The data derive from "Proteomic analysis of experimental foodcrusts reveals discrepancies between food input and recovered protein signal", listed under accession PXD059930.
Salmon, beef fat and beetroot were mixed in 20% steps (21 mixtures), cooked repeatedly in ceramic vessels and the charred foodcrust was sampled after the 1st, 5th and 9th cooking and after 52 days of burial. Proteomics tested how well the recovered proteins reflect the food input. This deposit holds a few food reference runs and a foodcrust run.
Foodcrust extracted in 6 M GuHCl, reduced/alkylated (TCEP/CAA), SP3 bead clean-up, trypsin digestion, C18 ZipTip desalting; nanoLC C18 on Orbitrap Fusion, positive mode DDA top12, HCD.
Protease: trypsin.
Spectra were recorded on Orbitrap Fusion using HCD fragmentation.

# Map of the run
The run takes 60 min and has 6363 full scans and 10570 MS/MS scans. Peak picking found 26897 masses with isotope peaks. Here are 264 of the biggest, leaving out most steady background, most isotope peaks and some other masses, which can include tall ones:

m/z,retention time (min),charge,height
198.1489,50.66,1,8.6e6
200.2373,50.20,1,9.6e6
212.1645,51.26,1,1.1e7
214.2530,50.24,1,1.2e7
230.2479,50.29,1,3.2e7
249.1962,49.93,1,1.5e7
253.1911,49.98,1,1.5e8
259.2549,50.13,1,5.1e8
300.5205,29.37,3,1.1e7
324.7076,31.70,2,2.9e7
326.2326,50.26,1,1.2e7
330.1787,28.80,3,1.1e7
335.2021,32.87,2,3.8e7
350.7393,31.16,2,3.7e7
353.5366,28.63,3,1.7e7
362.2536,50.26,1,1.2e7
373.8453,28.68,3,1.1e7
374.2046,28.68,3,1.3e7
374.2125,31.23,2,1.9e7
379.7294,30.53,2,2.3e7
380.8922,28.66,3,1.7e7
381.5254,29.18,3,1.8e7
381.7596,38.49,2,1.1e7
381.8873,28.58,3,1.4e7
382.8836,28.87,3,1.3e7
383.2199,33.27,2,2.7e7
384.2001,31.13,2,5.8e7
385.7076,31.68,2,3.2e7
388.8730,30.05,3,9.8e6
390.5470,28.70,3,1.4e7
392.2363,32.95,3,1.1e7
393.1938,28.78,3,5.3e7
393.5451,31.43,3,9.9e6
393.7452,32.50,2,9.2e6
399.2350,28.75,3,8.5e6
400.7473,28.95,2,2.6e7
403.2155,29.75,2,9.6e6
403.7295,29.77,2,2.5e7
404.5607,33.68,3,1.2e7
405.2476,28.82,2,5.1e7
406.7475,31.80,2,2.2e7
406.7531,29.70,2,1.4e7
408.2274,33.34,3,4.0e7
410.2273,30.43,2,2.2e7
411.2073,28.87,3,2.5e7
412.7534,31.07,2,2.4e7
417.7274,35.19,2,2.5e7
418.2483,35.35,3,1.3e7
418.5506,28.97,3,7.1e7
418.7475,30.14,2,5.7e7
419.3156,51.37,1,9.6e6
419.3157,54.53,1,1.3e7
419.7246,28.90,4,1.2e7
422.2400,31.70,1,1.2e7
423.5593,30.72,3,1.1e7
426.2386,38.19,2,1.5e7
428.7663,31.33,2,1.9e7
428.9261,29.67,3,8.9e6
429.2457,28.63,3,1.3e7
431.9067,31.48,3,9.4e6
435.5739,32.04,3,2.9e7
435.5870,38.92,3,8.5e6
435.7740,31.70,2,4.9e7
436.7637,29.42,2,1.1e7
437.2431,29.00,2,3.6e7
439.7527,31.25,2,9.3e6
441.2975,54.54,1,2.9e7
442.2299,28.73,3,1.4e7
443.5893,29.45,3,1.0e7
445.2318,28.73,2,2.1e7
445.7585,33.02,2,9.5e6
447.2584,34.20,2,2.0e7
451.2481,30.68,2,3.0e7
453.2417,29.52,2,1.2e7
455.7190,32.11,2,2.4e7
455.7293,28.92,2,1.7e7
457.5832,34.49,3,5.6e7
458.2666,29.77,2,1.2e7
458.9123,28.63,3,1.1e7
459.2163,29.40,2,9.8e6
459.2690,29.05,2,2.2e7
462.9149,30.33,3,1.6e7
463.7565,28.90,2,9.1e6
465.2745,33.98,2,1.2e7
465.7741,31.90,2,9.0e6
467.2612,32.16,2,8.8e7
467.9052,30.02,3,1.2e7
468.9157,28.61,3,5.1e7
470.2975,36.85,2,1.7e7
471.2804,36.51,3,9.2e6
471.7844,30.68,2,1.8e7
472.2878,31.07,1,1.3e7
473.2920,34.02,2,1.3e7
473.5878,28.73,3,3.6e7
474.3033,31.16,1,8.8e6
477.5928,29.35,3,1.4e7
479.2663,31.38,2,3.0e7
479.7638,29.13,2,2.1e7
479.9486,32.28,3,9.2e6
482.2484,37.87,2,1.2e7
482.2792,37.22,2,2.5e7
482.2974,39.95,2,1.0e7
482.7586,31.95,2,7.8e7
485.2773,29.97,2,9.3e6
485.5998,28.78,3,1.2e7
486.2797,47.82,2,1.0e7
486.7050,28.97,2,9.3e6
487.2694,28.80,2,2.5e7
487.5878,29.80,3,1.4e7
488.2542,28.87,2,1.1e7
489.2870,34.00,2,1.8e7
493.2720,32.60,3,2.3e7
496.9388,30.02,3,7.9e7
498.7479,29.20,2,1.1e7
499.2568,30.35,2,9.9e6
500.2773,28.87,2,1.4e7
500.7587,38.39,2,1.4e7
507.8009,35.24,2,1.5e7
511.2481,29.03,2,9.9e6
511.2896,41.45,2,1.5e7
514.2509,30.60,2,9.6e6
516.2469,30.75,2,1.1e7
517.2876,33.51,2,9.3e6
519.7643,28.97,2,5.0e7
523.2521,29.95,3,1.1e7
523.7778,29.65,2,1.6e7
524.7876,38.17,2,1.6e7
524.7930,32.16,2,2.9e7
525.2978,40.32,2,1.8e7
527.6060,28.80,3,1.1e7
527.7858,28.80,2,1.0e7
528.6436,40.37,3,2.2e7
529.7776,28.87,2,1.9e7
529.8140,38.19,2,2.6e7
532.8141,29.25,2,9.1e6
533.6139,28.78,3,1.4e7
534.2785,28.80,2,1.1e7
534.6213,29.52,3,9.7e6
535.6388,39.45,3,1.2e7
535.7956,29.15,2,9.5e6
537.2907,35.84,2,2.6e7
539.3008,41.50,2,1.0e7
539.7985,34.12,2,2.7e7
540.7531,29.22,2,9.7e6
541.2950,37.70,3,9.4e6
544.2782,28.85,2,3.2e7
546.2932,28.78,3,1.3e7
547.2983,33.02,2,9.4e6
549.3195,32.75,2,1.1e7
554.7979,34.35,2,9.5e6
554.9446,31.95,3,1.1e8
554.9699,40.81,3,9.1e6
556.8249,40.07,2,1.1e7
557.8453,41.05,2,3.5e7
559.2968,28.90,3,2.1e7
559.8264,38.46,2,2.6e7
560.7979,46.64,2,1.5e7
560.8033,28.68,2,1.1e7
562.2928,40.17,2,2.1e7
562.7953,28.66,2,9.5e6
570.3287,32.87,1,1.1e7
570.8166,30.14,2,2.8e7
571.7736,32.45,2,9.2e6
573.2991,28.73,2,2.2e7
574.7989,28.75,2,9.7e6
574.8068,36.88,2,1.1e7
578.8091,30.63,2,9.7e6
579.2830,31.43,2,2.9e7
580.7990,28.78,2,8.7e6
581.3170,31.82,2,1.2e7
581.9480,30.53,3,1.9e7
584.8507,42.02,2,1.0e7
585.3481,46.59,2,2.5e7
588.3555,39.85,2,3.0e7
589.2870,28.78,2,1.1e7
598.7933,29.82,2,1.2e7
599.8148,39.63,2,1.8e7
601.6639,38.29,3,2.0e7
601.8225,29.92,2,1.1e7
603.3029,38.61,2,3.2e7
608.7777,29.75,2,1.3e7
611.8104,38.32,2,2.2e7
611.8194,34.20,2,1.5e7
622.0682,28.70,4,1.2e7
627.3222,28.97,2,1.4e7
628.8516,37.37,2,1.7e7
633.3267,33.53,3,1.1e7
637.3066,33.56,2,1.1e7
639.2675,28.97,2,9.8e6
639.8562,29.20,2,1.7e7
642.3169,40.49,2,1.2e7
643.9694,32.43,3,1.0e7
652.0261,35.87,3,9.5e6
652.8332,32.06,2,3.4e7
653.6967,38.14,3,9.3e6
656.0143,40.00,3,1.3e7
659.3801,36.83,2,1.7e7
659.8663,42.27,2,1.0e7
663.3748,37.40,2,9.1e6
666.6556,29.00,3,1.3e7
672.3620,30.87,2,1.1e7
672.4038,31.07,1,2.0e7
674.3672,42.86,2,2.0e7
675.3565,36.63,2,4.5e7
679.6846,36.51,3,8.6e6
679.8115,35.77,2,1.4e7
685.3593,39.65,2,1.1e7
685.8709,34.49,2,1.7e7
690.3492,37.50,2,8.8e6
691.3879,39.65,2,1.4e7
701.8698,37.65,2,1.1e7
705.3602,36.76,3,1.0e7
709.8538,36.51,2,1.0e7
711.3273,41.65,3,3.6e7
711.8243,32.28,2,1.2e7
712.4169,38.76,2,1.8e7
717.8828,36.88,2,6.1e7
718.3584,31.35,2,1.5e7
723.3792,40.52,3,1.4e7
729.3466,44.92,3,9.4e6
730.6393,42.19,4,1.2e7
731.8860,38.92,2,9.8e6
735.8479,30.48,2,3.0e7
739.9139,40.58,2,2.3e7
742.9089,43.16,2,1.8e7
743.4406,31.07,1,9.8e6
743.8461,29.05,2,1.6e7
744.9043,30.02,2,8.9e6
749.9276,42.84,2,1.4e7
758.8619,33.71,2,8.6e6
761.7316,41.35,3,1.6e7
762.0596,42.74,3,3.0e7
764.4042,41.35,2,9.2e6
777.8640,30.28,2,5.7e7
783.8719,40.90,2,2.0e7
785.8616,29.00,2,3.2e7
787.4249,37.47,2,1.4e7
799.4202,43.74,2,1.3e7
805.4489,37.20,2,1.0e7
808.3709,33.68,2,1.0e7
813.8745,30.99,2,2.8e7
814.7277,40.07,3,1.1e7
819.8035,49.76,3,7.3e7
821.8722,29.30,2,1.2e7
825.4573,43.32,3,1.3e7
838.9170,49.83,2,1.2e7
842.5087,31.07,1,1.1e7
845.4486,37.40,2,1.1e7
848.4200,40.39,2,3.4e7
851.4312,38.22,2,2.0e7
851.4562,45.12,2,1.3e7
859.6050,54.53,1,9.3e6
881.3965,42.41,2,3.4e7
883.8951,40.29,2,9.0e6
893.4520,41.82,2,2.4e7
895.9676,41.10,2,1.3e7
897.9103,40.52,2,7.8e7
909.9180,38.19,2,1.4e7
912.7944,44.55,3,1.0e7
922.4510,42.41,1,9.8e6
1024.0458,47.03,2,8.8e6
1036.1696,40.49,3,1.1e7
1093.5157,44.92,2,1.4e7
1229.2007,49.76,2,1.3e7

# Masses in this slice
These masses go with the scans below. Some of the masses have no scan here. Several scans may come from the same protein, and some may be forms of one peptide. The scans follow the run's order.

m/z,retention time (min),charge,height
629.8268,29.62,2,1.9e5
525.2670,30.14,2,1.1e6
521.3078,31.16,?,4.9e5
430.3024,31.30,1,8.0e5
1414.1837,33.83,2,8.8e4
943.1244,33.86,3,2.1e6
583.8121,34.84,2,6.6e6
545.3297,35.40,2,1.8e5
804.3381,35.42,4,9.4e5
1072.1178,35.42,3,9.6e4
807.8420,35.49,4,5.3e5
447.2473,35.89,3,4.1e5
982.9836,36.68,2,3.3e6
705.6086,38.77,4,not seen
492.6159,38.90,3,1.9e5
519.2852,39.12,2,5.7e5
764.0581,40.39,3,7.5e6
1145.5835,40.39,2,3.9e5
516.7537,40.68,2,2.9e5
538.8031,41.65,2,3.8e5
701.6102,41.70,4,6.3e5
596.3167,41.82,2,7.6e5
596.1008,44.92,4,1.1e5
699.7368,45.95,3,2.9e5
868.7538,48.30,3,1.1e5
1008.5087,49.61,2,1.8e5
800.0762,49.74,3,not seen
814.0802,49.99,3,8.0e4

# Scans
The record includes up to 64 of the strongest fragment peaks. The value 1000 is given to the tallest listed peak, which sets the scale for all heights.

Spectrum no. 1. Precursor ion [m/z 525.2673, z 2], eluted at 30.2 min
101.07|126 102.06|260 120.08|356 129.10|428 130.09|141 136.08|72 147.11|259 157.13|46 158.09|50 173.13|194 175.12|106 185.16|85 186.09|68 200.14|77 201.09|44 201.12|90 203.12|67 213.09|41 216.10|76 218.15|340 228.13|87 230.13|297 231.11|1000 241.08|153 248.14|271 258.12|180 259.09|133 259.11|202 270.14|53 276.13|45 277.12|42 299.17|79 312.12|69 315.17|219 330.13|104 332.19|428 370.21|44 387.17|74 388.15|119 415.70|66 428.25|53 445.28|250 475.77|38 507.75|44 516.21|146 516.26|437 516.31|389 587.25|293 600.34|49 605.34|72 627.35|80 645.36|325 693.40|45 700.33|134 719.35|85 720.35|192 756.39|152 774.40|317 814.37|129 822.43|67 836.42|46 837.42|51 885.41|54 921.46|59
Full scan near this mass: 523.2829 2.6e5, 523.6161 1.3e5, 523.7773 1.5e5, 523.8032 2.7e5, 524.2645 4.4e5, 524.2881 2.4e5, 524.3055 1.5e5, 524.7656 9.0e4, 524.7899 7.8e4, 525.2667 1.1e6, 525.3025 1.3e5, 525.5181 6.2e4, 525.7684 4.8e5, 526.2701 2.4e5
What each peak is: y1 = 147.11 | y2 = 218.15 | y3 = 332.19 | y4 = 445.28 | y5 = 516.31 | y6 = 645.36 | y7 = 774.40 | y8 = 921.46 | b2 = 276.13 | y1-18 = 129.10 | y1-17 = 130.09 | y2-18 = 200.14 | y2-17 = 201.12 | y3-17 = 315.17 | y4-17 = 428.25 | y6-18 = 627.35 | y7-18 = 756.39 | b2-18 = 258.12 | b2-17 = 259.11 | b3-18 = 387.17 | b3-17 = 388.15 | b4-18 = 516.21 | b5-18 = 587.25 | b6-18 = 700.33 | b7-18 = 814.37 | b8-18 = 885.41 | a1 = 101.07 | a2 = 248.14 | prec-18^2 = 516.26 | EA internal = 201.09 | LN internal = 228.13 | EE-18 internal = 241.08 | EE internal = 259.09 | FE internal = 277.12 | ALN internal = 299.17 | EEA-18 internal = 312.12 | EEA internal = 330.13 | ALNA internal = 370.21 | immonium E = 102.06 | immonium F = 120.08
ID: QFEEALNAK
Confidence in the match: very strong

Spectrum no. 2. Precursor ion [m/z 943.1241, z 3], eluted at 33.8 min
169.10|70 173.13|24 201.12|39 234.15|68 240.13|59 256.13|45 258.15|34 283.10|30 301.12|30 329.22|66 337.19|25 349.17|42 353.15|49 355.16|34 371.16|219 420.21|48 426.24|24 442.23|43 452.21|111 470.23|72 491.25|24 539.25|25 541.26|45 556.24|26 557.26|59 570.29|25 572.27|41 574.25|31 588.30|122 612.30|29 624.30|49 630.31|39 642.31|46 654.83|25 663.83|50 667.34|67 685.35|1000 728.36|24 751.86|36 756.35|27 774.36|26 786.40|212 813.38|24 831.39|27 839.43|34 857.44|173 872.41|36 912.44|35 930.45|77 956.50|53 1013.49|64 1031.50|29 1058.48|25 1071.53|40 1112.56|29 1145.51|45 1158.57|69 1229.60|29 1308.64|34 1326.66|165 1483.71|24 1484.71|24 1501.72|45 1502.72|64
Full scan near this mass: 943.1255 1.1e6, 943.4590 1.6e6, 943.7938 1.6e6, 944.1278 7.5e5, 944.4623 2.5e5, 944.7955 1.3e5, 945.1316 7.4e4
What each peak is: y2 = 234.15 | y3 = 349.17 | y4 = 420.21 | y5 = 491.25 | y6 = 588.30 | y7 = 685.35 | y8 = 786.40 | y9 = 857.44 | y10 = 956.50 | y11 = 1071.53 | y12 = 1158.57 | y13 = 1229.60 | y14 = 1326.66 | y14^2 = 663.83 | b2 = 201.12 | b3 = 258.15 | b7 = 630.31 | b9 = 774.36 | b10 = 831.39 | b11 = 930.45 | b12 = 1031.50 | b17 = 1501.72 | y6-18 = 570.29 | y7-18 = 667.34 | y9-18 = 839.43 | y14-18 = 1308.64 | y14-18^2 = 654.83 | b3-18 = 240.13 | b5-18 = 426.24 | b7-18 = 612.30 | b9-18 = 756.35 | b10-18 = 813.38 | b11-18 = 912.44 | b12-18 = 1013.49 | b13-18 = 1112.56 | b17-18 = 1483.71 | a2 = 173.13 | AP internal = 169.10 | PAS internal = 256.13 | EGN-18 internal = 283.10 | EGN internal = 301.12 | PPAA internal = 337.19 | PAAD internal = 355.16 | PASD internal = 371.16 | PPAAD internal = 452.21 | PASDV internal = 470.23 | PPAADS internal = 539.25 | PASDVA internal = 541.26 | b17-18 isotope = 1484.71 | b17 isotope = 1502.72
ID: ISGVSGEGSGVTVEGNAPASDVATPPAADSK
Confidence in the match: very strong

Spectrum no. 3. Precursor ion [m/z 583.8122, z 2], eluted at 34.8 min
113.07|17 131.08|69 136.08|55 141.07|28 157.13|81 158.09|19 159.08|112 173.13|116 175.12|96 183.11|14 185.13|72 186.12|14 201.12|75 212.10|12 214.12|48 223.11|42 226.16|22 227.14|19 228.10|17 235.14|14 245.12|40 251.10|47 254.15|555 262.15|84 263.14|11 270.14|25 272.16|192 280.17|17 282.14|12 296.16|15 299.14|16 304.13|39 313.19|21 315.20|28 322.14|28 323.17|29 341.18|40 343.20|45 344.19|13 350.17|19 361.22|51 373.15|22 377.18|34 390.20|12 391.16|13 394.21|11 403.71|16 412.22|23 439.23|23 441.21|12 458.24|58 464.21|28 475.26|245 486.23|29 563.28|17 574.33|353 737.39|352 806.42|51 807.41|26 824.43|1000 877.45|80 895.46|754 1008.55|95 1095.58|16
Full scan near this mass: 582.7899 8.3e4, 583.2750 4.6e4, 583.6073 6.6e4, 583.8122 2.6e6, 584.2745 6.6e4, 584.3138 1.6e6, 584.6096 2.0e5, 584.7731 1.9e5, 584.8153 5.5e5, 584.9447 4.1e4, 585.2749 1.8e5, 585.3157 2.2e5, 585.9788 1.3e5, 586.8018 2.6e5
What each peak is: y1 = 175.12 | y2 = 262.15 | y3 = 361.22 | y4 = 475.26 | y5 = 574.33 | y6 = 737.39 | y7 = 824.43 | y8 = 895.46 | y9 = 1008.55 | y10 = 1095.58 | b2 = 159.08 | b3 = 272.16 | b4 = 343.20 | y1-17 = 158.09 | y2-17 = 245.12 | y3-17 = 344.19 | y4-17 = 458.24 | y7-18^2 = 403.71 | y8-18 = 877.45 | y8-18^2 = 439.23 | b2-18 = 141.07 | b3-18 = 254.15 | b5-18 = 412.22 | a2 = 131.08 | a4 = 315.20 | LA-28 internal = 157.13 | SL-28 internal = 173.13 | SL-18 internal = 183.11 | LA internal = 185.13 | VN-28 internal = 186.12 | SL internal = 201.12 | VN internal = 214.12 | SY-28 internal = 223.11 | YV-28 internal = 235.14 | SY internal = 251.10 | YV internal = 263.14 | ASY-18 internal = 304.13 | VNV internal = 313.19 | ASY internal = 322.14 | SYV internal = 350.17 | YVN internal = 377.18 | SYVN internal = 464.21 | immonium Y = 136.08
ID: ASLASYVNVSR
Confidence in the match: very strong

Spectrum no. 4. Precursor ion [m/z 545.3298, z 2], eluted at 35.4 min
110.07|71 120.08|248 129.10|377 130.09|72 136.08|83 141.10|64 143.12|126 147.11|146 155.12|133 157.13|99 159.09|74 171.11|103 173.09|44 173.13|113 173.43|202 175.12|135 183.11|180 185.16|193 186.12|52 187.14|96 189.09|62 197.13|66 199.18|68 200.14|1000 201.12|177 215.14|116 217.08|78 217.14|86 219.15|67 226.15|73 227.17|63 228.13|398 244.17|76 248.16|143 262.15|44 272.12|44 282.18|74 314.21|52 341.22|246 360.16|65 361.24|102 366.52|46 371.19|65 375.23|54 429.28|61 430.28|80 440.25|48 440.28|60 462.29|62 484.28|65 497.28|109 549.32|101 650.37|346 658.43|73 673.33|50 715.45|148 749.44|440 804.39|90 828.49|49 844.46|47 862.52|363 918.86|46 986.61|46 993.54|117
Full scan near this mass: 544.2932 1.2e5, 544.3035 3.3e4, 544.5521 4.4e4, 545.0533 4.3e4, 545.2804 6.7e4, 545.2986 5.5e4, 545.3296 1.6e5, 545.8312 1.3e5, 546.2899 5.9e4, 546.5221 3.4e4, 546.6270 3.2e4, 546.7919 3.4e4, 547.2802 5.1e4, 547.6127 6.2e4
What each peak is: y1 = 147.11 | y2 = 248.16 | y3 = 361.24 | y4 = 462.29 | y5 = 549.32 | y6 = 650.37 | y7 = 749.44 | y8 = 862.52 | b2 = 228.13 | b3 = 341.22 | y1-18 = 129.10 | y1-17 = 130.09 | a2 = 200.14 | VT-28 internal = 173.13 | VT-18 internal = 183.11 | TL-28 internal = 187.14 | TS internal = 189.09 | TL-18 internal = 197.13 | LL-28 internal = 199.18 | VT internal = 201.12 | TL internal = 215.14 | LL internal = 227.17 | LVT internal = 314.21
ID: NLLVTSTLTK
Confidence in the match: very strong

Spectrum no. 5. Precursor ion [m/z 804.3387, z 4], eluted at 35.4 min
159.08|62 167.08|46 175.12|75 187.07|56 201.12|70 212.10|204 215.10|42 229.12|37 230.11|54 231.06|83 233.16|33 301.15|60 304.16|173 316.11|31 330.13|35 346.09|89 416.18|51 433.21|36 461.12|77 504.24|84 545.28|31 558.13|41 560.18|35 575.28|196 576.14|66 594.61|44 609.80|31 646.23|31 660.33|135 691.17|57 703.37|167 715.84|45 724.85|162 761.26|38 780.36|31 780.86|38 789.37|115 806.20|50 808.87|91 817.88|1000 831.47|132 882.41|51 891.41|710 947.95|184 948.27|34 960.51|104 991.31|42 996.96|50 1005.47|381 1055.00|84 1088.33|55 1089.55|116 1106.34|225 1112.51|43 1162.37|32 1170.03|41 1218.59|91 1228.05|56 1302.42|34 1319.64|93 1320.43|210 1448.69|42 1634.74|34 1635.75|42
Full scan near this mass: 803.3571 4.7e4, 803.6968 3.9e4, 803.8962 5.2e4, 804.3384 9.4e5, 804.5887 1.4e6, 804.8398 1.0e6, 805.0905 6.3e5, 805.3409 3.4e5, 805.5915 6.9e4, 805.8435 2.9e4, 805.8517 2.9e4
What each peak is: y1 = 175.12 | y2 = 304.16 | y3 = 433.21 | y4 = 504.24 | y5 = 575.28 | y6 = 703.37 | y7 = 831.47 | y8 = 960.51 | y9 = 1089.55 | y9^2 = 545.28 | y10 = 1218.59 | y10^2 = 609.80 | y11 = 1319.64 | y11^2 = 660.33 | y12 = 1448.69 | y12^2 = 724.85 | y13^2 = 789.37 | y14 = 1634.74 | y14^2 = 817.88 | y15^2 = 891.41 | y15^3 = 594.61 | y16^2 = 947.95 | y17^2 = 1005.47 | y18^2 = 1055.00 | y19^2 = 1112.51 | y20^2 = 1170.03 | y20^3 = 780.36 | b2 = 159.08 | b3 = 230.11 | b4 = 301.15 | b5 = 416.18 | b7 = 646.23 | b8 = 761.26 | b10 = 991.31 | b11 = 1106.34 | b13 = 1320.43 | y12-18^2 = 715.84 | y13-17^2 = 780.86 | y14-18^2 = 808.87 | y15-18^2 = 882.41 | y17-17^2 = 996.96 | b3-18 = 212.10 | b11-18 = 1088.33 | b13-18 = 1302.42 | AD internal = 187.07 | DL-28 internal = 201.12 | DV internal = 215.10 | DL internal = 229.12 | DD internal = 231.06 | GEE internal = 316.11 | DDV internal = 330.13 | DDD internal = 346.09 | DDDD internal = 461.12 | y14 isotope = 1635.75
ID: ASAADDDDDDDVDLFGEETEEEKKAAEER
Confidence in the match: very strong

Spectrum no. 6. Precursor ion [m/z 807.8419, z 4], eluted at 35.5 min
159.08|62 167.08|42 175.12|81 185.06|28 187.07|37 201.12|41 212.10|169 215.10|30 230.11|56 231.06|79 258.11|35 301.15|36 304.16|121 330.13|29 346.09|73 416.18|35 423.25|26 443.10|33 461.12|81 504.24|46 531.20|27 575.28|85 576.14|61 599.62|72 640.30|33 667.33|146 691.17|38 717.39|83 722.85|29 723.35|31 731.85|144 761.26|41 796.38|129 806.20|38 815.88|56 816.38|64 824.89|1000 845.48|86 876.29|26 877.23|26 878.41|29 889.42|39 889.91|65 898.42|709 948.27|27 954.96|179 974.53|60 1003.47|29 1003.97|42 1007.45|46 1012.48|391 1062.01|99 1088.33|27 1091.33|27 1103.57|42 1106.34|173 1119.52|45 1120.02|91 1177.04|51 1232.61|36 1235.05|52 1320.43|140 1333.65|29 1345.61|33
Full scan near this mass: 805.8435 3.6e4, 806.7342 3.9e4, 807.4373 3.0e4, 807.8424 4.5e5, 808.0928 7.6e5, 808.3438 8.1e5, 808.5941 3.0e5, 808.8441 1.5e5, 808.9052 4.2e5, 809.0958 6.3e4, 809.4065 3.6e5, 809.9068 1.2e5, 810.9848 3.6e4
Against scan 5, this peptide measures about 14.01 Da heavier. Shared peaks include that scan's b5, b8, b11, b13, y1, y2, y4 and y5. Shifted by that mass: that scan's y6 to 717.39, y7 to 845.48, y8 to 974.53, y9 to 1103.57, y10 to 1232.61.
What each peak is: y1 = 175.12 | y2 = 304.16 | y4 = 504.24 | y5 = 575.28 | y6 = 717.39 | y7 = 845.48 | y7^2 = 423.25 | y8 = 974.53 | y9 = 1103.57 | y10 = 1232.61 | y11 = 1333.65 | y11^2 = 667.33 | y12^2 = 731.85 | y13^2 = 796.38 | y14^2 = 824.89 | y15^2 = 898.42 | y16^2 = 954.96 | y17^2 = 1012.48 | y18^2 = 1062.01 | y19^2 = 1119.52 | y20^2 = 1177.04 | b2 = 159.08 | b3 = 230.11 | b4 = 301.15 | b5 = 416.18 | b6 = 531.20 | b8 = 761.26 | b9 = 876.29 | b11 = 1106.34 | b13 = 1320.43 | y12-18^2 = 722.85 | y12-17^2 = 723.35 | y14-18^2 = 815.88 | y14-17^2 = 816.38 | y15-18^2 = 889.42 | y15-17^2 = 889.91 | y17-18^2 = 1003.47 | y17-17^2 = 1003.97 | b3-18 = 212.10 | b11-18 = 1088.33 | AD internal = 187.07 | DV internal = 215.10 | DD internal = 231.06 | AAD internal = 258.11 | DDV internal = 330.13 | DDD internal = 346.09 | DDDD internal = 461.12 | y19^2 isotope = 1120.02
ID: ASAADDDDDDDVDLFGEETEEEKK[+14.0157]AAEER
Confidence in the match: strong

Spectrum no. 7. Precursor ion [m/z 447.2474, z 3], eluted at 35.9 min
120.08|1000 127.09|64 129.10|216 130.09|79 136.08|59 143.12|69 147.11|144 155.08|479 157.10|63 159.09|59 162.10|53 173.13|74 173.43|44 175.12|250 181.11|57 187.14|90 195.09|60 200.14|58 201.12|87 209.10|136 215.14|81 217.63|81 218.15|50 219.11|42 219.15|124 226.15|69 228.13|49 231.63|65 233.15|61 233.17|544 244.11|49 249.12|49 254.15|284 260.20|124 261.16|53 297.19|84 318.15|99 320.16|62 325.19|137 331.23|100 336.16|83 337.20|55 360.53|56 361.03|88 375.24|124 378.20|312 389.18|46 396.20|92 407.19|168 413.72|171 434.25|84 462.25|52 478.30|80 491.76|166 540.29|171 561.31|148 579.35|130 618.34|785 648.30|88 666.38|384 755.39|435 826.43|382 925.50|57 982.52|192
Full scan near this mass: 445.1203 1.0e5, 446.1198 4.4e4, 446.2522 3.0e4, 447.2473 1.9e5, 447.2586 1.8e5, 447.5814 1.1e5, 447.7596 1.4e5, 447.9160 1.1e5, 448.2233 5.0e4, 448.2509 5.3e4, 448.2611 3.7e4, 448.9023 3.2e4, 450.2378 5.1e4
What each peak is: y1 = 175.12 | y3 = 375.24 | y4 = 561.31 | y5 = 618.34 | y6 = 755.39 | y6^2 = 378.20 | y7 = 826.43 | y7^2 = 413.72 | y8 = 925.50 | y9 = 982.52 | y9^2 = 491.76 | y10^2 = 540.29 | y10^3 = 360.53 | b2 = 261.16 | a2 = 233.17 | PG-28 internal = 127.09 | GV-28 internal = 129.10 | PG internal = 155.08 | GV internal = 157.10 | TV-28 internal = 173.13 | AH-28 internal = 181.11 | HG internal = 195.09 | TV internal = 201.12 | AH internal = 209.10 | GVA internal = 228.13 | GW internal = 244.11 | PGV internal = 254.15 | PGVA internal = 325.19 | PGVAH internal = 462.25 | immonium F = 120.08 | immonium W = 159.09
ID: IFPGVAHGWTVR
Confidence in the match: very strong

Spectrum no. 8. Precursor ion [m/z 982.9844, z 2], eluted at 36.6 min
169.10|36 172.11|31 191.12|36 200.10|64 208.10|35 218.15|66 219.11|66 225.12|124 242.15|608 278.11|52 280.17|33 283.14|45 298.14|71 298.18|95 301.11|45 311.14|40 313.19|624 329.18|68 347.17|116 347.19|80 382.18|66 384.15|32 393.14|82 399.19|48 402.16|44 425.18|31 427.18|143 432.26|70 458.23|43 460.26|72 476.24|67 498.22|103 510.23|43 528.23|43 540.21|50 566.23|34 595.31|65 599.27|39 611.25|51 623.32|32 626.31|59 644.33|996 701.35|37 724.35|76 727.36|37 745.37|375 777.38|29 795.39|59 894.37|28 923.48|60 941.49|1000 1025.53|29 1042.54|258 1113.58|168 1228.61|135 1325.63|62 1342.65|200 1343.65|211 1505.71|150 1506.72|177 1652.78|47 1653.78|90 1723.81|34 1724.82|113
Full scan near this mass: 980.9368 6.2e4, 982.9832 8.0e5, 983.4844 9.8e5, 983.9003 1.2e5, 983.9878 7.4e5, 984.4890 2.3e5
What each peak is: none made
ID: unknown

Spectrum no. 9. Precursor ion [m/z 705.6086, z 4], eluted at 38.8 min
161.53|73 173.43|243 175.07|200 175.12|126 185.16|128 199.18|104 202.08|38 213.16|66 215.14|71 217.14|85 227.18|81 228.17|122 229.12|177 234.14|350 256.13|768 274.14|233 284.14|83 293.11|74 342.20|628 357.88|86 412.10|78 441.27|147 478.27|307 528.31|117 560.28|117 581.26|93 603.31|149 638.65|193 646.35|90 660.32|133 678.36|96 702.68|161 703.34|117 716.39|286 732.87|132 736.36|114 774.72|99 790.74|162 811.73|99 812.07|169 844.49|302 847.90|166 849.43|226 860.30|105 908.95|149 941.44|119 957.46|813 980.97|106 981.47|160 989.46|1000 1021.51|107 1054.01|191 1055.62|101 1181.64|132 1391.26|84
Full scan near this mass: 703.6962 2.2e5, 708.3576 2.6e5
What each peak is: y1 = 175.12 | y5 = 603.31 | y6 = 716.39 | y7 = 844.49 | y12^2 = 732.87 | y14^2 = 847.90 | y16^2 = 989.46 | y17^3 = 702.68 | y20^3 = 811.73 | b2 = 175.07 | b3 = 274.14 | y9-64 = 1055.62 | y16-64^2 = 957.46 | b3-18 = 256.13 | LLD internal = 342.20 | VLLD internal = 441.27 | y20^3 isotope = 812.07
ID: SSVLLDVKPWDDETDM[+15.9949]KKLEEAVR
Confidence in the match: very strong

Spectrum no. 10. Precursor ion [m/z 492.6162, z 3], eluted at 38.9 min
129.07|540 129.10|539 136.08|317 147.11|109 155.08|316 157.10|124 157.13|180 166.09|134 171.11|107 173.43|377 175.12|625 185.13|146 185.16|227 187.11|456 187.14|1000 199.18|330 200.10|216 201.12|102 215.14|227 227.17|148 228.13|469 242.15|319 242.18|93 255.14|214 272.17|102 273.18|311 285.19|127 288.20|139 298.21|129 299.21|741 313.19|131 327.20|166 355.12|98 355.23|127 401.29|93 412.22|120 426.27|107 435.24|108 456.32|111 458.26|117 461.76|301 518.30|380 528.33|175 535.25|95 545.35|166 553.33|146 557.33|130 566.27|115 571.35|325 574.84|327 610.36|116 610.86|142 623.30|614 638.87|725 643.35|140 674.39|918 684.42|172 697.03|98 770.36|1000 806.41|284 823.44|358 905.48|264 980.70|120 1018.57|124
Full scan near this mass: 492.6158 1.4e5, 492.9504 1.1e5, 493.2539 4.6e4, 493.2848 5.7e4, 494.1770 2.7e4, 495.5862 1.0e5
What each peak is: y1 = 175.12 | y4 = 545.35 | y4^2 = 273.18 | y6 = 823.44 | y6^2 = 412.22 | y7^2 = 461.76 | y8^2 = 518.30 | y9^2 = 574.84 | y10^2 = 610.36 | y11^2 = 638.87 | y12^2 = 674.39 | b2 = 129.07 | b3 = 200.10 | y4-17 = 528.33 | y5-17 = 643.35 | y6-17 = 806.41 | y7-17 = 905.48 | y8-17 = 1018.57 | GAL internal = 242.15 | ALL internal = 298.21 | AGAL internal = 313.19 | GALL internal = 355.23 | immonium Y = 136.08 | y10^2 isotope = 610.86
ID: GAAGALLVYDITRR
Confidence in the match: very strong

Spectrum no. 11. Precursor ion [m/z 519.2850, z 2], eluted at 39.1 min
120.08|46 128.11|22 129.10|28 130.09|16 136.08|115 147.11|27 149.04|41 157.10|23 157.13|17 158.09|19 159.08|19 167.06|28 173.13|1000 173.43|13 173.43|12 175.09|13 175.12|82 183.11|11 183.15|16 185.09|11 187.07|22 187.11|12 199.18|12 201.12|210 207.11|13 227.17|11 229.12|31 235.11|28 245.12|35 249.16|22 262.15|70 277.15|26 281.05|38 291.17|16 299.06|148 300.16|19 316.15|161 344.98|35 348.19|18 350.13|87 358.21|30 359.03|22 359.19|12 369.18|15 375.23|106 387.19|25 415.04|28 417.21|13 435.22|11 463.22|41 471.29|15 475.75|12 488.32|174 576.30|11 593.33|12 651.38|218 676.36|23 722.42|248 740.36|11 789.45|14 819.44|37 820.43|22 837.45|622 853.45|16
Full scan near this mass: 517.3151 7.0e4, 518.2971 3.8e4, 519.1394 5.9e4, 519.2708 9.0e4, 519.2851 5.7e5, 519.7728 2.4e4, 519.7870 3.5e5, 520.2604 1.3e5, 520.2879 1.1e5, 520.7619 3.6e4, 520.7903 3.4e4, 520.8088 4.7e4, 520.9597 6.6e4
What each peak is: y1 = 175.12 | y2 = 262.15 | y3 = 375.23 | y4 = 488.32 | y5 = 651.38 | y6 = 722.42 | y7 = 837.45 | b2 = 201.12 | b3 = 316.15 | b4 = 387.19 | y1-17 = 158.09 | y2-17 = 245.12 | y3-17 = 358.21 | y4-17 = 471.29 | y7-18 = 819.44 | y7-17 = 820.43 | b2-18 = 183.11 | b4-18 = 369.18 | a2 = 173.13 | a4 = 359.19 | DA-28 internal = 159.08 | DA internal = 187.07 | LL-28 internal = 199.18 | AY-28 internal = 207.11 | LL internal = 227.17 | LD internal = 229.12 | AY internal = 235.11 | YL-28 internal = 249.16 | YL internal = 277.15 | LDA internal = 300.16 | AYL internal = 348.19 | DAY internal = 350.13 | LDAY internal = 463.22 | immonium Y = 136.08
ID: SLDAYLLSR
Confidence in the match: very strong

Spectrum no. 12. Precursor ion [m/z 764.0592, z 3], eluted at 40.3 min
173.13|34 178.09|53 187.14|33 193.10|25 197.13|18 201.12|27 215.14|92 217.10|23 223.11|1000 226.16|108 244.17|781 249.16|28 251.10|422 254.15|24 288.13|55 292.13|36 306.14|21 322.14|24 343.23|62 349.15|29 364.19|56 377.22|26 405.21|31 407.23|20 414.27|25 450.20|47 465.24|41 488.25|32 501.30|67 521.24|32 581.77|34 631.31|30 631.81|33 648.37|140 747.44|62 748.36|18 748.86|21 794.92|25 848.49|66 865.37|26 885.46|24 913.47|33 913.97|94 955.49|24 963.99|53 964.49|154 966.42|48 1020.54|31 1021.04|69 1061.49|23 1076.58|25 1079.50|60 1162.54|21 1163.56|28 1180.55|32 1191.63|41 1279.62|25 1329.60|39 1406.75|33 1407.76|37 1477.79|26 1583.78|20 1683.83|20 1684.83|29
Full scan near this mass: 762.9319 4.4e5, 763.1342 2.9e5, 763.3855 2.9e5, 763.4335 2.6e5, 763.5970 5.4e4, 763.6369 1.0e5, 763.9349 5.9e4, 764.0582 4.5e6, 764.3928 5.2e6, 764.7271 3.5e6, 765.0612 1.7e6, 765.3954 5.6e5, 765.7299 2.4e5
What each peak is: y2 = 244.17 | y3 = 343.23 | y4 = 414.27 | y5 = 501.30 | y6 = 648.37 | y7 = 747.44 | y8 = 848.49 | y11 = 1191.63 | y13 = 1406.75 | y14 = 1477.79 | y17^2 = 913.47 | y18^2 = 963.99 | y19^2 = 1020.54 | b2 = 251.10 | b3 = 364.19 | b4 = 465.24 | b12 = 1329.60 | y2-18 = 226.16 | y15-17^2 = 794.92 | a2 = 223.11 | TV-28 internal = 173.13 | IT-28 internal = 187.14 | VP internal = 197.13 | TV internal = 201.12 | IT internal = 215.14 | FSA-18 internal = 288.13 | YQ internal = 292.13 | FSA internal = 306.14 | TGY internal = 322.14 | GYQ internal = 349.15 | VFSA internal = 405.21 | TGYQ internal = 450.20 | y19^2 isotope = 1021.04 | y13 isotope = 1407.76
ID: SYITGYQASKDDLTVFSAVPK
Confidence in the match: very strong

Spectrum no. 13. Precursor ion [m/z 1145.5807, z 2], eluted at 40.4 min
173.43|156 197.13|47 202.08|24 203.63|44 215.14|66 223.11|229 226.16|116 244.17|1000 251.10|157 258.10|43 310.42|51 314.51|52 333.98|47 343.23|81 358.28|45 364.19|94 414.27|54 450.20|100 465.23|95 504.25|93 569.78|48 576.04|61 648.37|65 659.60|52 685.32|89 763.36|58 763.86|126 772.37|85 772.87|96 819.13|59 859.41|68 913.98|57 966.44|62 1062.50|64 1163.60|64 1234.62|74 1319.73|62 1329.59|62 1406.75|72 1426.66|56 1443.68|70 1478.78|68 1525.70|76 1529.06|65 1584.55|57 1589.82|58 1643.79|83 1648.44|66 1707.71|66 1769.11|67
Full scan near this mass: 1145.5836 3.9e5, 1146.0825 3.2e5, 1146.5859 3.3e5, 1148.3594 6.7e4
Same neutral mass as scan 12, in a different charge state and at about the same time. Recurring here: scan 12's b3, b4, b12, y2, y3, y4, y6 and y13.
What each peak is: y2 = 244.17 | y3 = 343.23 | y4 = 414.27 | y6 = 648.37 | y12 = 1319.73 | y13 = 1406.75 | b2 = 251.10 | b3 = 364.19 | b4 = 465.23 | b6 = 685.32 | b12 = 1329.59 | b14^2 = 772.37 | y2-18 = 226.16 | b5-18 = 504.25 | b14-18 = 1525.70 | b14-18^2 = 763.36 | b14-17^2 = 763.86 | a2 = 223.11 | VP internal = 197.13 | IT internal = 215.14 | TGYQ internal = 450.20 | b14^2 isotope = 772.87
ID: SYITGYQASKDDLTVFSAVPK
Confidence in the match: very strong

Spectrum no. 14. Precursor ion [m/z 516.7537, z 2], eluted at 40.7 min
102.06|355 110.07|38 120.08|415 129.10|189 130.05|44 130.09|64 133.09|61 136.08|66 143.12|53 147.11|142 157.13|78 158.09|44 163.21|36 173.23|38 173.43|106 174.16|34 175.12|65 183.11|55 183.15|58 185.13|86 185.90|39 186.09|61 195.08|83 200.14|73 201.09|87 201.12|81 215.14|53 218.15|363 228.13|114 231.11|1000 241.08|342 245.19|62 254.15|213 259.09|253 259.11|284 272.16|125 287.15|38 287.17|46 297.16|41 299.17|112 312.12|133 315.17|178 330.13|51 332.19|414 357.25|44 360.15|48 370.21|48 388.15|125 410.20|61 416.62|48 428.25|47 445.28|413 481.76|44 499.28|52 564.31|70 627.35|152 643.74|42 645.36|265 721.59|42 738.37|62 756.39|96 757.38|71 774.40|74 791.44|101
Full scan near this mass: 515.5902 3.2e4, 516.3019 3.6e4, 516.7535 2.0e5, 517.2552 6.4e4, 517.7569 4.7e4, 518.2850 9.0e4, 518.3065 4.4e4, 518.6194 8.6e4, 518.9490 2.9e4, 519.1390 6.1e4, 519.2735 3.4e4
Against scan 1, this peptide measures about 17.03 Da lighter. Recurring here: scan 1's y1, y2, y3, y4, y6 and y7. Shifted by that mass: that scan's b2 to 259.11.
What each peak is: y1 = 147.11 | y2 = 218.15 | y3 = 332.19 | y4 = 445.28 | y6 = 645.36 | y7 = 774.40 | b2 = 259.11 | b3 = 388.15 | y1-18 = 129.10 | y1-17 = 130.09 | y2-18 = 200.14 | y2-17 = 201.12 | y3-17 = 315.17 | y4-17 = 428.25 | y5-17 = 499.28 | y6-18 = 627.35 | y7-18 = 756.39 | a2 = 231.11 | a3 = 360.15 | AL-28 internal = 157.13 | AL internal = 185.13 | EA internal = 201.09 | LN internal = 228.13 | EE-18 internal = 241.08 | EE internal = 259.09 | ALN internal = 299.17 | EEA-18 internal = 312.12 | EEA internal = 330.13 | ALNA internal = 370.21 | immonium E = 102.06 | immonium F = 120.08
ID: [-17.0265]-QFEEALNAK
Confidence in the match: very strong

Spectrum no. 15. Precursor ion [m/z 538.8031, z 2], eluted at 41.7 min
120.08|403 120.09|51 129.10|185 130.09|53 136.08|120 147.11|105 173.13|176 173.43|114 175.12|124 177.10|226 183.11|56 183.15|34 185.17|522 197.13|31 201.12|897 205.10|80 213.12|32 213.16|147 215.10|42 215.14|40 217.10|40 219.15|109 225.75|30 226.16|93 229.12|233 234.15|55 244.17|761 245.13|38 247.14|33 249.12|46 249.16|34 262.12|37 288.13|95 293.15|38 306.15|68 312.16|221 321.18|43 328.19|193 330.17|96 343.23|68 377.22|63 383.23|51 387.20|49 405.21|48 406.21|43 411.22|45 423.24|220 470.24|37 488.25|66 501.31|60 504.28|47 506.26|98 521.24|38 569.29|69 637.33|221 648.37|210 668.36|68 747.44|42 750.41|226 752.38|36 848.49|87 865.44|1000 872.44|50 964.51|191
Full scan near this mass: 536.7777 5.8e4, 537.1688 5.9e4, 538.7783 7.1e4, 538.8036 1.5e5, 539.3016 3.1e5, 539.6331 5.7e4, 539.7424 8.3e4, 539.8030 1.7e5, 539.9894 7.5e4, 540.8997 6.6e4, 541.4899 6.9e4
Compared with scan 13, the neutral mass is about 1213.56 Da lighter. Shared peaks include scan 13's y2, y3 and y6.
What each peak is: y1 = 147.11 | y2 = 244.17 | y3 = 343.23 | y5 = 501.31 | y6 = 648.37 | y7 = 747.44 | y8 = 848.49 | b2 = 229.12 | b3 = 330.17 | y1-18 = 129.10 | y1-17 = 130.09 | y2-18 = 226.16 | b3-18 = 312.16 | b4-18 = 411.22 | a2 = 201.12 | FSA-18 internal = 288.13 | FSA internal = 306.15 | VFSA internal = 405.21 | immonium F = 120.08
ID: DLTVFSAVPK
Confidence in the match: very strong

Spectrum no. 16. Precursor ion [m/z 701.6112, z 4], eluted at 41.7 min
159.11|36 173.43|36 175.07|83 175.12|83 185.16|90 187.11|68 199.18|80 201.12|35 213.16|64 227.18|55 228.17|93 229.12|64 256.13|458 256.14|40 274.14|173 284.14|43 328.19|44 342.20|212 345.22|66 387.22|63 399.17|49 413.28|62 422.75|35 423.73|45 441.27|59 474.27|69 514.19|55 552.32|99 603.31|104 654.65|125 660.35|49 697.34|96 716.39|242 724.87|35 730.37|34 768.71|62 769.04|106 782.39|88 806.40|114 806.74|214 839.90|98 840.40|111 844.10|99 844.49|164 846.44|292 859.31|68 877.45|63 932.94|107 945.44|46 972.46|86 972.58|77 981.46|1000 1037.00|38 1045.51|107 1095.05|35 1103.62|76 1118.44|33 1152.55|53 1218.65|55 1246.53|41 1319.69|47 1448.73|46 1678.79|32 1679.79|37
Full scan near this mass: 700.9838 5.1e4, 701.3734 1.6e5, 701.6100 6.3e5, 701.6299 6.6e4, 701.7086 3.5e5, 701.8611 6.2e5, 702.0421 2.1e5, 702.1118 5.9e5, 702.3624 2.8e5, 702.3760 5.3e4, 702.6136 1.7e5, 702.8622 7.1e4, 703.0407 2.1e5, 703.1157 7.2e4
Relative to scan 9, the neutral mass is about 15.99 Da lighter. The peaks in common include scan 9's b2, b3, y1, y5, y6 and y7. Moved by the same mass, divided by the ion's charge: that scan's y12^2 to 724.87, y14^2 to 839.90, y16^2 to 981.46, y17^3 to 697.34, y20^3 to 806.40.
What each peak is: y1 = 175.12 | y3 = 345.22 | y4 = 474.27 | y5 = 603.31 | y6 = 716.39 | y7 = 844.49 | y7^2 = 422.75 | y8 = 972.58 | y9 = 1103.62 | y9^2 = 552.32 | y10 = 1218.65 | y11 = 1319.69 | y11^2 = 660.35 | y12 = 1448.73 | y12^2 = 724.87 | y13^2 = 782.39 | y14 = 1678.79 | y14^2 = 839.90 | y15^2 = 932.94 | y16^2 = 981.46 | y16^3 = 654.65 | y17^2 = 1045.51 | y17^3 = 697.34 | y18^2 = 1095.05 | y18^3 = 730.37 | y19^2 = 1152.55 | y19^3 = 768.71 | y20^3 = 806.40 | b2 = 175.07 | b3 = 274.14 | b4 = 387.22 | y16-18^2 = 972.46 | y17-17^2 = 1037.00 | b3-18 = 256.13 | SV-28 internal = 159.11 | VL-28 internal = 185.16 | SV internal = 187.11 | LL-28 internal = 199.18 | LD-28 internal = 201.12 | VL internal = 213.16 | LL internal = 227.18 | VK internal = 228.17 | LD internal = 229.12 | PW-28 internal = 256.14 | PW internal = 284.14 | LDV internal = 328.19 | LLD internal = 342.20 | PWD internal = 399.17 | SVLL internal = 413.28 | VLLD internal = 441.27 | PWDD internal = 514.19 | y19^3 isotope = 769.04 | y20^3 isotope = 806.74 | y14^2 isotope = 840.40 | y14 isotope = 1679.79
ID: SSVLLDVKPWDDETDMKKLEEAVR
Confidence in the match: very strong

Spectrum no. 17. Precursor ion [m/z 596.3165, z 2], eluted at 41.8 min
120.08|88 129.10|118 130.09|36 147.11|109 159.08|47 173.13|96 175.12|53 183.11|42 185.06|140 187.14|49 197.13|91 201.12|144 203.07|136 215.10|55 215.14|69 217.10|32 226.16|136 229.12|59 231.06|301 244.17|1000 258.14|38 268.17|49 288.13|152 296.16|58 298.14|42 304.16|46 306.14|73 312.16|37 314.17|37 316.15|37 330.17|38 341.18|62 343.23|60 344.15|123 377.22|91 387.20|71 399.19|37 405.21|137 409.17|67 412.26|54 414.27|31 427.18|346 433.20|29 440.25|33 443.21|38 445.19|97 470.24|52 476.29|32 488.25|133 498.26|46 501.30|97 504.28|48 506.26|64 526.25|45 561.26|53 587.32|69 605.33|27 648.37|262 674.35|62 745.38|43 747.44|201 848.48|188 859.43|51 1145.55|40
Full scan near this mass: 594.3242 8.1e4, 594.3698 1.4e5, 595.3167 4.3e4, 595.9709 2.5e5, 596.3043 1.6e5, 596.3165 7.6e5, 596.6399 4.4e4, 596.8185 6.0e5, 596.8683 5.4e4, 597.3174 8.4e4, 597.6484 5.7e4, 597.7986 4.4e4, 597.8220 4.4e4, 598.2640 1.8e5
Against scan 15, this peptide measures about 115.03 Da heavier. Recurring here: scan 15's y1, y2, y3, y5, y6, y7 and y8. Shifted by that mass: scan 15's b2 to 344.15 (b3 here), b3 to 445.19 (b4 here).
What each peak is: y1 = 147.11 | y2 = 244.17 | y3 = 343.23 | y4 = 414.27 | y5 = 501.30 | y6 = 648.37 | y7 = 747.44 | y8 = 848.48 | b2 = 231.06 | b3 = 344.15 | b4 = 445.19 | y1-18 = 129.10 | y1-17 = 130.09 | y2-18 = 226.16 | b4-18 = 427.18 | b5-18 = 526.25 | a2 = 203.07 | a3 = 316.15 | SA internal = 159.08 | TV-28 internal = 173.13 | TV-18 internal = 183.11 | LT-28 internal = 187.14 | VP internal = 197.13 | TV internal = 201.12 | LT internal = 215.14 | DL internal = 229.12 | SAV internal = 258.14 | AVP internal = 268.17 | FSA-18 internal = 288.13 | FSA internal = 306.14 | DLT-18 internal = 312.16 | DLT internal = 330.17 | VFSA internal = 405.21 | immonium F = 120.08
ID: DDLTVFSAVPK
Confidence in the match: very strong

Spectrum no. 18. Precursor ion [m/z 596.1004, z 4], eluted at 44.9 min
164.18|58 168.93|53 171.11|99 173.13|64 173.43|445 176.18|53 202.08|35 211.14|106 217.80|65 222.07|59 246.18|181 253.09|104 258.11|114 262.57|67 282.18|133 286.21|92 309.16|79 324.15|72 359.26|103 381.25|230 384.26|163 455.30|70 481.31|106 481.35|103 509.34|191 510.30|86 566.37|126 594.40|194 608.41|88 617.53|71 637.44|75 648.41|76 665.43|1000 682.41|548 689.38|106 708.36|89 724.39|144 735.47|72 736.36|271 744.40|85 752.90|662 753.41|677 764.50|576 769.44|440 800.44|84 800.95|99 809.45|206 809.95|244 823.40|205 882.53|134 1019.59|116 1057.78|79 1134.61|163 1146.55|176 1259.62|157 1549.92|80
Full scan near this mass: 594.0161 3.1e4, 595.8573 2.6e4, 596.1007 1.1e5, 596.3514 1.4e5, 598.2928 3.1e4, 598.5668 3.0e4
What each peak is: y2 = 246.18 | y3 = 359.26 | y6 = 682.41 | y7 = 769.44 | y8 = 882.53 | y9 = 1019.59 | y9^2 = 510.30 | y10 = 1134.61 | y13^2 = 724.39 | y14^2 = 752.90 | y15^2 = 809.45 | b4 = 384.26 | b5 = 481.31 | b6 = 594.40 | b7 = 665.43 | b8 = 764.50 | y15-18^2 = 800.44 | b7-17 = 648.41 | a7 = 637.44 | AV internal = 171.11 | PL internal = 211.14 | DH internal = 253.09 | GAE internal = 258.11 | PLA internal = 282.18 | PPE internal = 324.15 | VPLA internal = 381.25 | y14^2 isotope = 753.41 | y15-18^2 isotope = 800.95 | y15^2 isotope = 809.95
ID: GVKVPLAVLGAEIDHLSPPELVK
Confidence in the match: very strong

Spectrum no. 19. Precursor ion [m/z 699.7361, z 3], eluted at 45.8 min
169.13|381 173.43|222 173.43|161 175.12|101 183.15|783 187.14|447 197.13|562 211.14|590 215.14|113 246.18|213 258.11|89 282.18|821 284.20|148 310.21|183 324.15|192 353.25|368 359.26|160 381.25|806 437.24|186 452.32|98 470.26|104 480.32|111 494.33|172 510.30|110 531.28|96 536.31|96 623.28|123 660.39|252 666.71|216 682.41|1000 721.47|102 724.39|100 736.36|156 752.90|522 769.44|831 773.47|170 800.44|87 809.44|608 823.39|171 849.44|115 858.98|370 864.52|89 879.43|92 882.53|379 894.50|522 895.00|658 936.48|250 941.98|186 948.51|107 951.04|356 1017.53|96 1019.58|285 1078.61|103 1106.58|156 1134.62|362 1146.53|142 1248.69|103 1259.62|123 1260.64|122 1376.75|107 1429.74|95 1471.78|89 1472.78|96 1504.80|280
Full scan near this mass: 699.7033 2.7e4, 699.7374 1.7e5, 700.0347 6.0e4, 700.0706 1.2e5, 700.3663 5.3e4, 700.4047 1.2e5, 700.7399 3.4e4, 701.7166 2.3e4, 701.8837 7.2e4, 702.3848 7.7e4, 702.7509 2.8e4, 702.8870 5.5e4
Against scan 18, this peptide measures about 284.19 Da lighter. The peaks in common include that scan's y7, y8, y9, y9^2, y10, y13^2, y14^2 and y15^2. Shifted by that mass: scan 18's b5 to 197.13 (b2 here), b6 to 310.21 (b3 here), b7 to 381.25 (b4 here), b8 to 480.32 (b5 here).
What each peak is: y2 = 246.18 | y3 = 359.26 | y6 = 682.41 | y7 = 769.44 | y8 = 882.53 | y9 = 1019.58 | y9^2 = 510.30 | y10 = 1134.62 | y12 = 1376.75 | y13^2 = 724.39 | y14 = 1504.80 | y14^2 = 752.90 | y15^2 = 809.44 | y16^2 = 858.98 | y17^2 = 894.50 | y18^2 = 951.04 | y19^3 = 666.71 | b2 = 197.13 | b3 = 310.21 | b4 = 381.25 | b5 = 480.32 | b11 = 1078.61 | y8-18 = 864.52 | y15-18^2 = 800.44 | a2 = 169.13 | a4 = 353.25 | a5 = 452.32 | PL-28 internal = 183.15 | PL internal = 211.14 | GAE internal = 258.11 | PLA internal = 282.18 | LAV internal = 284.20 | PPE internal = 324.15 | PPEL internal = 437.24 | PLAVL internal = 494.33 | PPELV internal = 536.31 | y17^2 isotope = 895.00
ID: VPLAVLGAEIDHLSPPELVK
Confidence in the match: moderate
Competing matches: VPIAVLGAEIDHLSPPELVK - very weak
The sequence fits with Ile and with Leu.

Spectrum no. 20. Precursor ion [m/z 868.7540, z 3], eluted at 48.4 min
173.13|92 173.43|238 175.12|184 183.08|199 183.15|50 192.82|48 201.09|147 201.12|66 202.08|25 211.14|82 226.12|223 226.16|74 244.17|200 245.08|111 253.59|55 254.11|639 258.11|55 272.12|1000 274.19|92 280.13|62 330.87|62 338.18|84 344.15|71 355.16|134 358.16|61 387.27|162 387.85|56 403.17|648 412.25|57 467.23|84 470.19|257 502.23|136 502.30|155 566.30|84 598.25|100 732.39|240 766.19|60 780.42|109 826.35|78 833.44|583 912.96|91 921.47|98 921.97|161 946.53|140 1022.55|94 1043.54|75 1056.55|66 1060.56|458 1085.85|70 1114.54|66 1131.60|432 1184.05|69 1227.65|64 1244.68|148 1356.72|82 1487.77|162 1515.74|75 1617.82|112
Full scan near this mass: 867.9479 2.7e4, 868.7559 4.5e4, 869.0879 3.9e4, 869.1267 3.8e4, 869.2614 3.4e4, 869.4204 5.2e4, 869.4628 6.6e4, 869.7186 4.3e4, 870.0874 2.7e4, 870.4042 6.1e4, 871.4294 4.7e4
What each peak is: none made
ID: none found

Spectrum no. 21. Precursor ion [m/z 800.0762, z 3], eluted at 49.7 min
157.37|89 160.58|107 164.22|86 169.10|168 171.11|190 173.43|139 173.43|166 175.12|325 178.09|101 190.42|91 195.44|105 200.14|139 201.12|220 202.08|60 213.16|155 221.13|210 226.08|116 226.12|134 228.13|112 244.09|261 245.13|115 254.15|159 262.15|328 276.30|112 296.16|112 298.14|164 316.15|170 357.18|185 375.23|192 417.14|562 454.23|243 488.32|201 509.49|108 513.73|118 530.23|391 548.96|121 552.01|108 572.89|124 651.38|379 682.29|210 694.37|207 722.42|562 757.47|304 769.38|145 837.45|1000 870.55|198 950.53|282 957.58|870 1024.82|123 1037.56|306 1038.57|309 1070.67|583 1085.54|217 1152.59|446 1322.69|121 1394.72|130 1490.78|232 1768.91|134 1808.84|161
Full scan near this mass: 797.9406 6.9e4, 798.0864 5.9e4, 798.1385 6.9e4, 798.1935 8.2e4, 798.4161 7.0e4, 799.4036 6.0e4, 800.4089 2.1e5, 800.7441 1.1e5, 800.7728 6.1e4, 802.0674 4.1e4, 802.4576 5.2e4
Against scan 11, the neutral mass is about 1360.65 Da heavier. Shared peaks include scan 11's y1, y2, y3, y4, y5, y6 and y7.
What each peak is: y1 = 175.12 | y2 = 262.15 | y3 = 375.23 | y4 = 488.32 | y5 = 651.38 | y6 = 722.42 | y7 = 837.45 | y8 = 950.53 | y9 = 1037.56 | y10 = 1152.59 | y12 = 1322.69 | y14 = 1490.78 | b2 = 171.11 | y2-17 = 245.13 | b3-18 = 254.15 | PAG internal = 226.12 | SDL-18 internal = 298.14 | SDL internal = 316.15 | AGLD internal = 357.18 | PAGLD internal = 454.23 | y9 isotope = 1038.57
ID: AVTFSDLSSPAGLDSLDAYLLSR
Confidence in the match: very strong

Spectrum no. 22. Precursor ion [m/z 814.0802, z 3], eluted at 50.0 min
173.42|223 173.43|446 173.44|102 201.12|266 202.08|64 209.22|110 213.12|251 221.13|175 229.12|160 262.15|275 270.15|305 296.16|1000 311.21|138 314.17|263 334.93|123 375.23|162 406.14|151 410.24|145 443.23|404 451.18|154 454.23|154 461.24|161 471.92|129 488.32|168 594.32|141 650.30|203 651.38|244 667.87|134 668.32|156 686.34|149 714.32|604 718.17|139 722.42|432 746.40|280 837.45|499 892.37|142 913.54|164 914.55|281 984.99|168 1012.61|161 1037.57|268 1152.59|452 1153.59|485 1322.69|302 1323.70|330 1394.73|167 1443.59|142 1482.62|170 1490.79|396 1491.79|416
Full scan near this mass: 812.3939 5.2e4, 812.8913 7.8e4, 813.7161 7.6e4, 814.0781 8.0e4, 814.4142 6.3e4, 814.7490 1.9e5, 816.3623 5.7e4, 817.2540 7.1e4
Relative to scan 21, this peptide measures about 42.01 Da heavier. The peaks in common include that scan's y4, y5, y6, y7, y9, y10, y12 and y14. Shifted by that mass: scan 21's b2 to 213.12.
What each peak is: y2 = 262.15 | y3 = 375.23 | y4 = 488.32 | y5 = 651.38 | y6 = 722.42 | y7 = 837.45 | y9 = 1037.57 | y10 = 1152.59 | y12 = 1322.69 | y14 = 1490.79 | b2 = 213.12 | b3 = 314.17 | b4 = 461.24 | b3-18 = 296.16 | b4-18 = 443.23 | VT internal = 201.12 | DL internal = 229.12 | TFSD internal = 451.18 | PAGLD internal = 454.23 | y10 isotope = 1153.59 | y12 isotope = 1323.70 | y14 isotope = 1491.79
ID: [+42.0106]-AVTFSDLSSPAGLDSLDAYLLSR
Confidence in the match: very strong

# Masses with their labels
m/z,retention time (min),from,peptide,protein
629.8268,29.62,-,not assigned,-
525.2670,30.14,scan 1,QFEEALNAK,Dienelactone hydrolase domain-containing protein (A0A0J8B9V6)
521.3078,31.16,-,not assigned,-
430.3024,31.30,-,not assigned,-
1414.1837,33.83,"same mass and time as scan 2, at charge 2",ISGVSGEGSGVTVEGNAPASDVATPPAADSK,Elongation factor 1-delta (O81918)
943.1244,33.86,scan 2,ISGVSGEGSGVTVEGNAPASDVATPPAADSK,Elongation factor 1-delta (O81918)
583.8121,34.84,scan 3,ASLASYVNVSR,Elongation factor 1-delta (O81918)
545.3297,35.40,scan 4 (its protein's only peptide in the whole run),NLLVTSTLTK,Serine/threonine-protein phosphatase 4 regulatory subunit 2 (A0A0J8B6S1) (rests on one peptide)
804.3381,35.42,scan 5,ASAADDDDDDDVDLFGEETEEEKKAAEER,Elongation factor 1-delta (O81918)
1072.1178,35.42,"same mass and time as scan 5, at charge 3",ASAADDDDDDDVDLFGEETEEEKKAAEER,Elongation factor 1-delta (O81918)
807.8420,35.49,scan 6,ASAADDDDDDDVDLFGEETEEEKK[+14.0157]AAEER,Elongation factor 1-delta (O81918)
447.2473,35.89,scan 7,IFPGVAHGWTVR,Dienelactone hydrolase domain-containing protein (A0A0J8B9V6)
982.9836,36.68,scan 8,not assigned,-
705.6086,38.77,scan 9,SSVLLDVKPWDDETDM[+15.9949]KKLEEAVR,Elongation factor 1-delta (O81918)
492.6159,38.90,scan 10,GAAGALLVYDITRR,-
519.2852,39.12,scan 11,SLDAYLLSR,Elongation factor 1-delta (O81918)
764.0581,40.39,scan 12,SYITGYQASKDDLTVFSAVPK,Elongation factor 1-delta (O81918)
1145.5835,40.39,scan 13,SYITGYQASKDDLTVFSAVPK,Elongation factor 1-delta (O81918)
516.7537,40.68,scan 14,[-17.0265]-QFEEALNAK,Dienelactone hydrolase domain-containing protein (A0A0J8B9V6)
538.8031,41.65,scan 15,DLTVFSAVPK,Elongation factor 1-delta (O81918)
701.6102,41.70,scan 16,SSVLLDVKPWDDETDMKKLEEAVR,Elongation factor 1-delta (O81918)
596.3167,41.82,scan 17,DDLTVFSAVPK,Elongation factor 1-delta (O81918)
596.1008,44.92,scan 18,GVKVPLAVLGAEIDHLSPPELVK,Dienelactone hydrolase domain-containing protein (A0A0J8B9V6)
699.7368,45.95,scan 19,VPLAVLGAEIDHLSPPELVK (I or L uncertain),Dienelactone hydrolase domain-containing protein (A0A0J8B9V6)
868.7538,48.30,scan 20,not assigned,-
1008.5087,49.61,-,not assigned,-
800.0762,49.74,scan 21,AVTFSDLSSPAGLDSLDAYLLSR,Elongation factor 1-delta (O81918)
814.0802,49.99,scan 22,[+42.0106]-AVTFSDLSSPAGLDSLDAYLLSR,Elongation factor 1-delta (O81918)

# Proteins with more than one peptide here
- Scans 1, 7, 14, 18 and 19: 4 peptides of Dienelactone hydrolase domain-containing protein (BVRB_5g124140, A0A0J8B9V6). These scans cover residues 161-192 and 201-212 of its 241 residues.
- Scans 2, 3, 5, 6, 9, 11, 12, 13, 15, 16, 17, 21 and 22: 9 peptides of Elongation factor 1-delta (O81918). These scans cover residues 2-56, 67-126 and 143-166 of its 231 residues.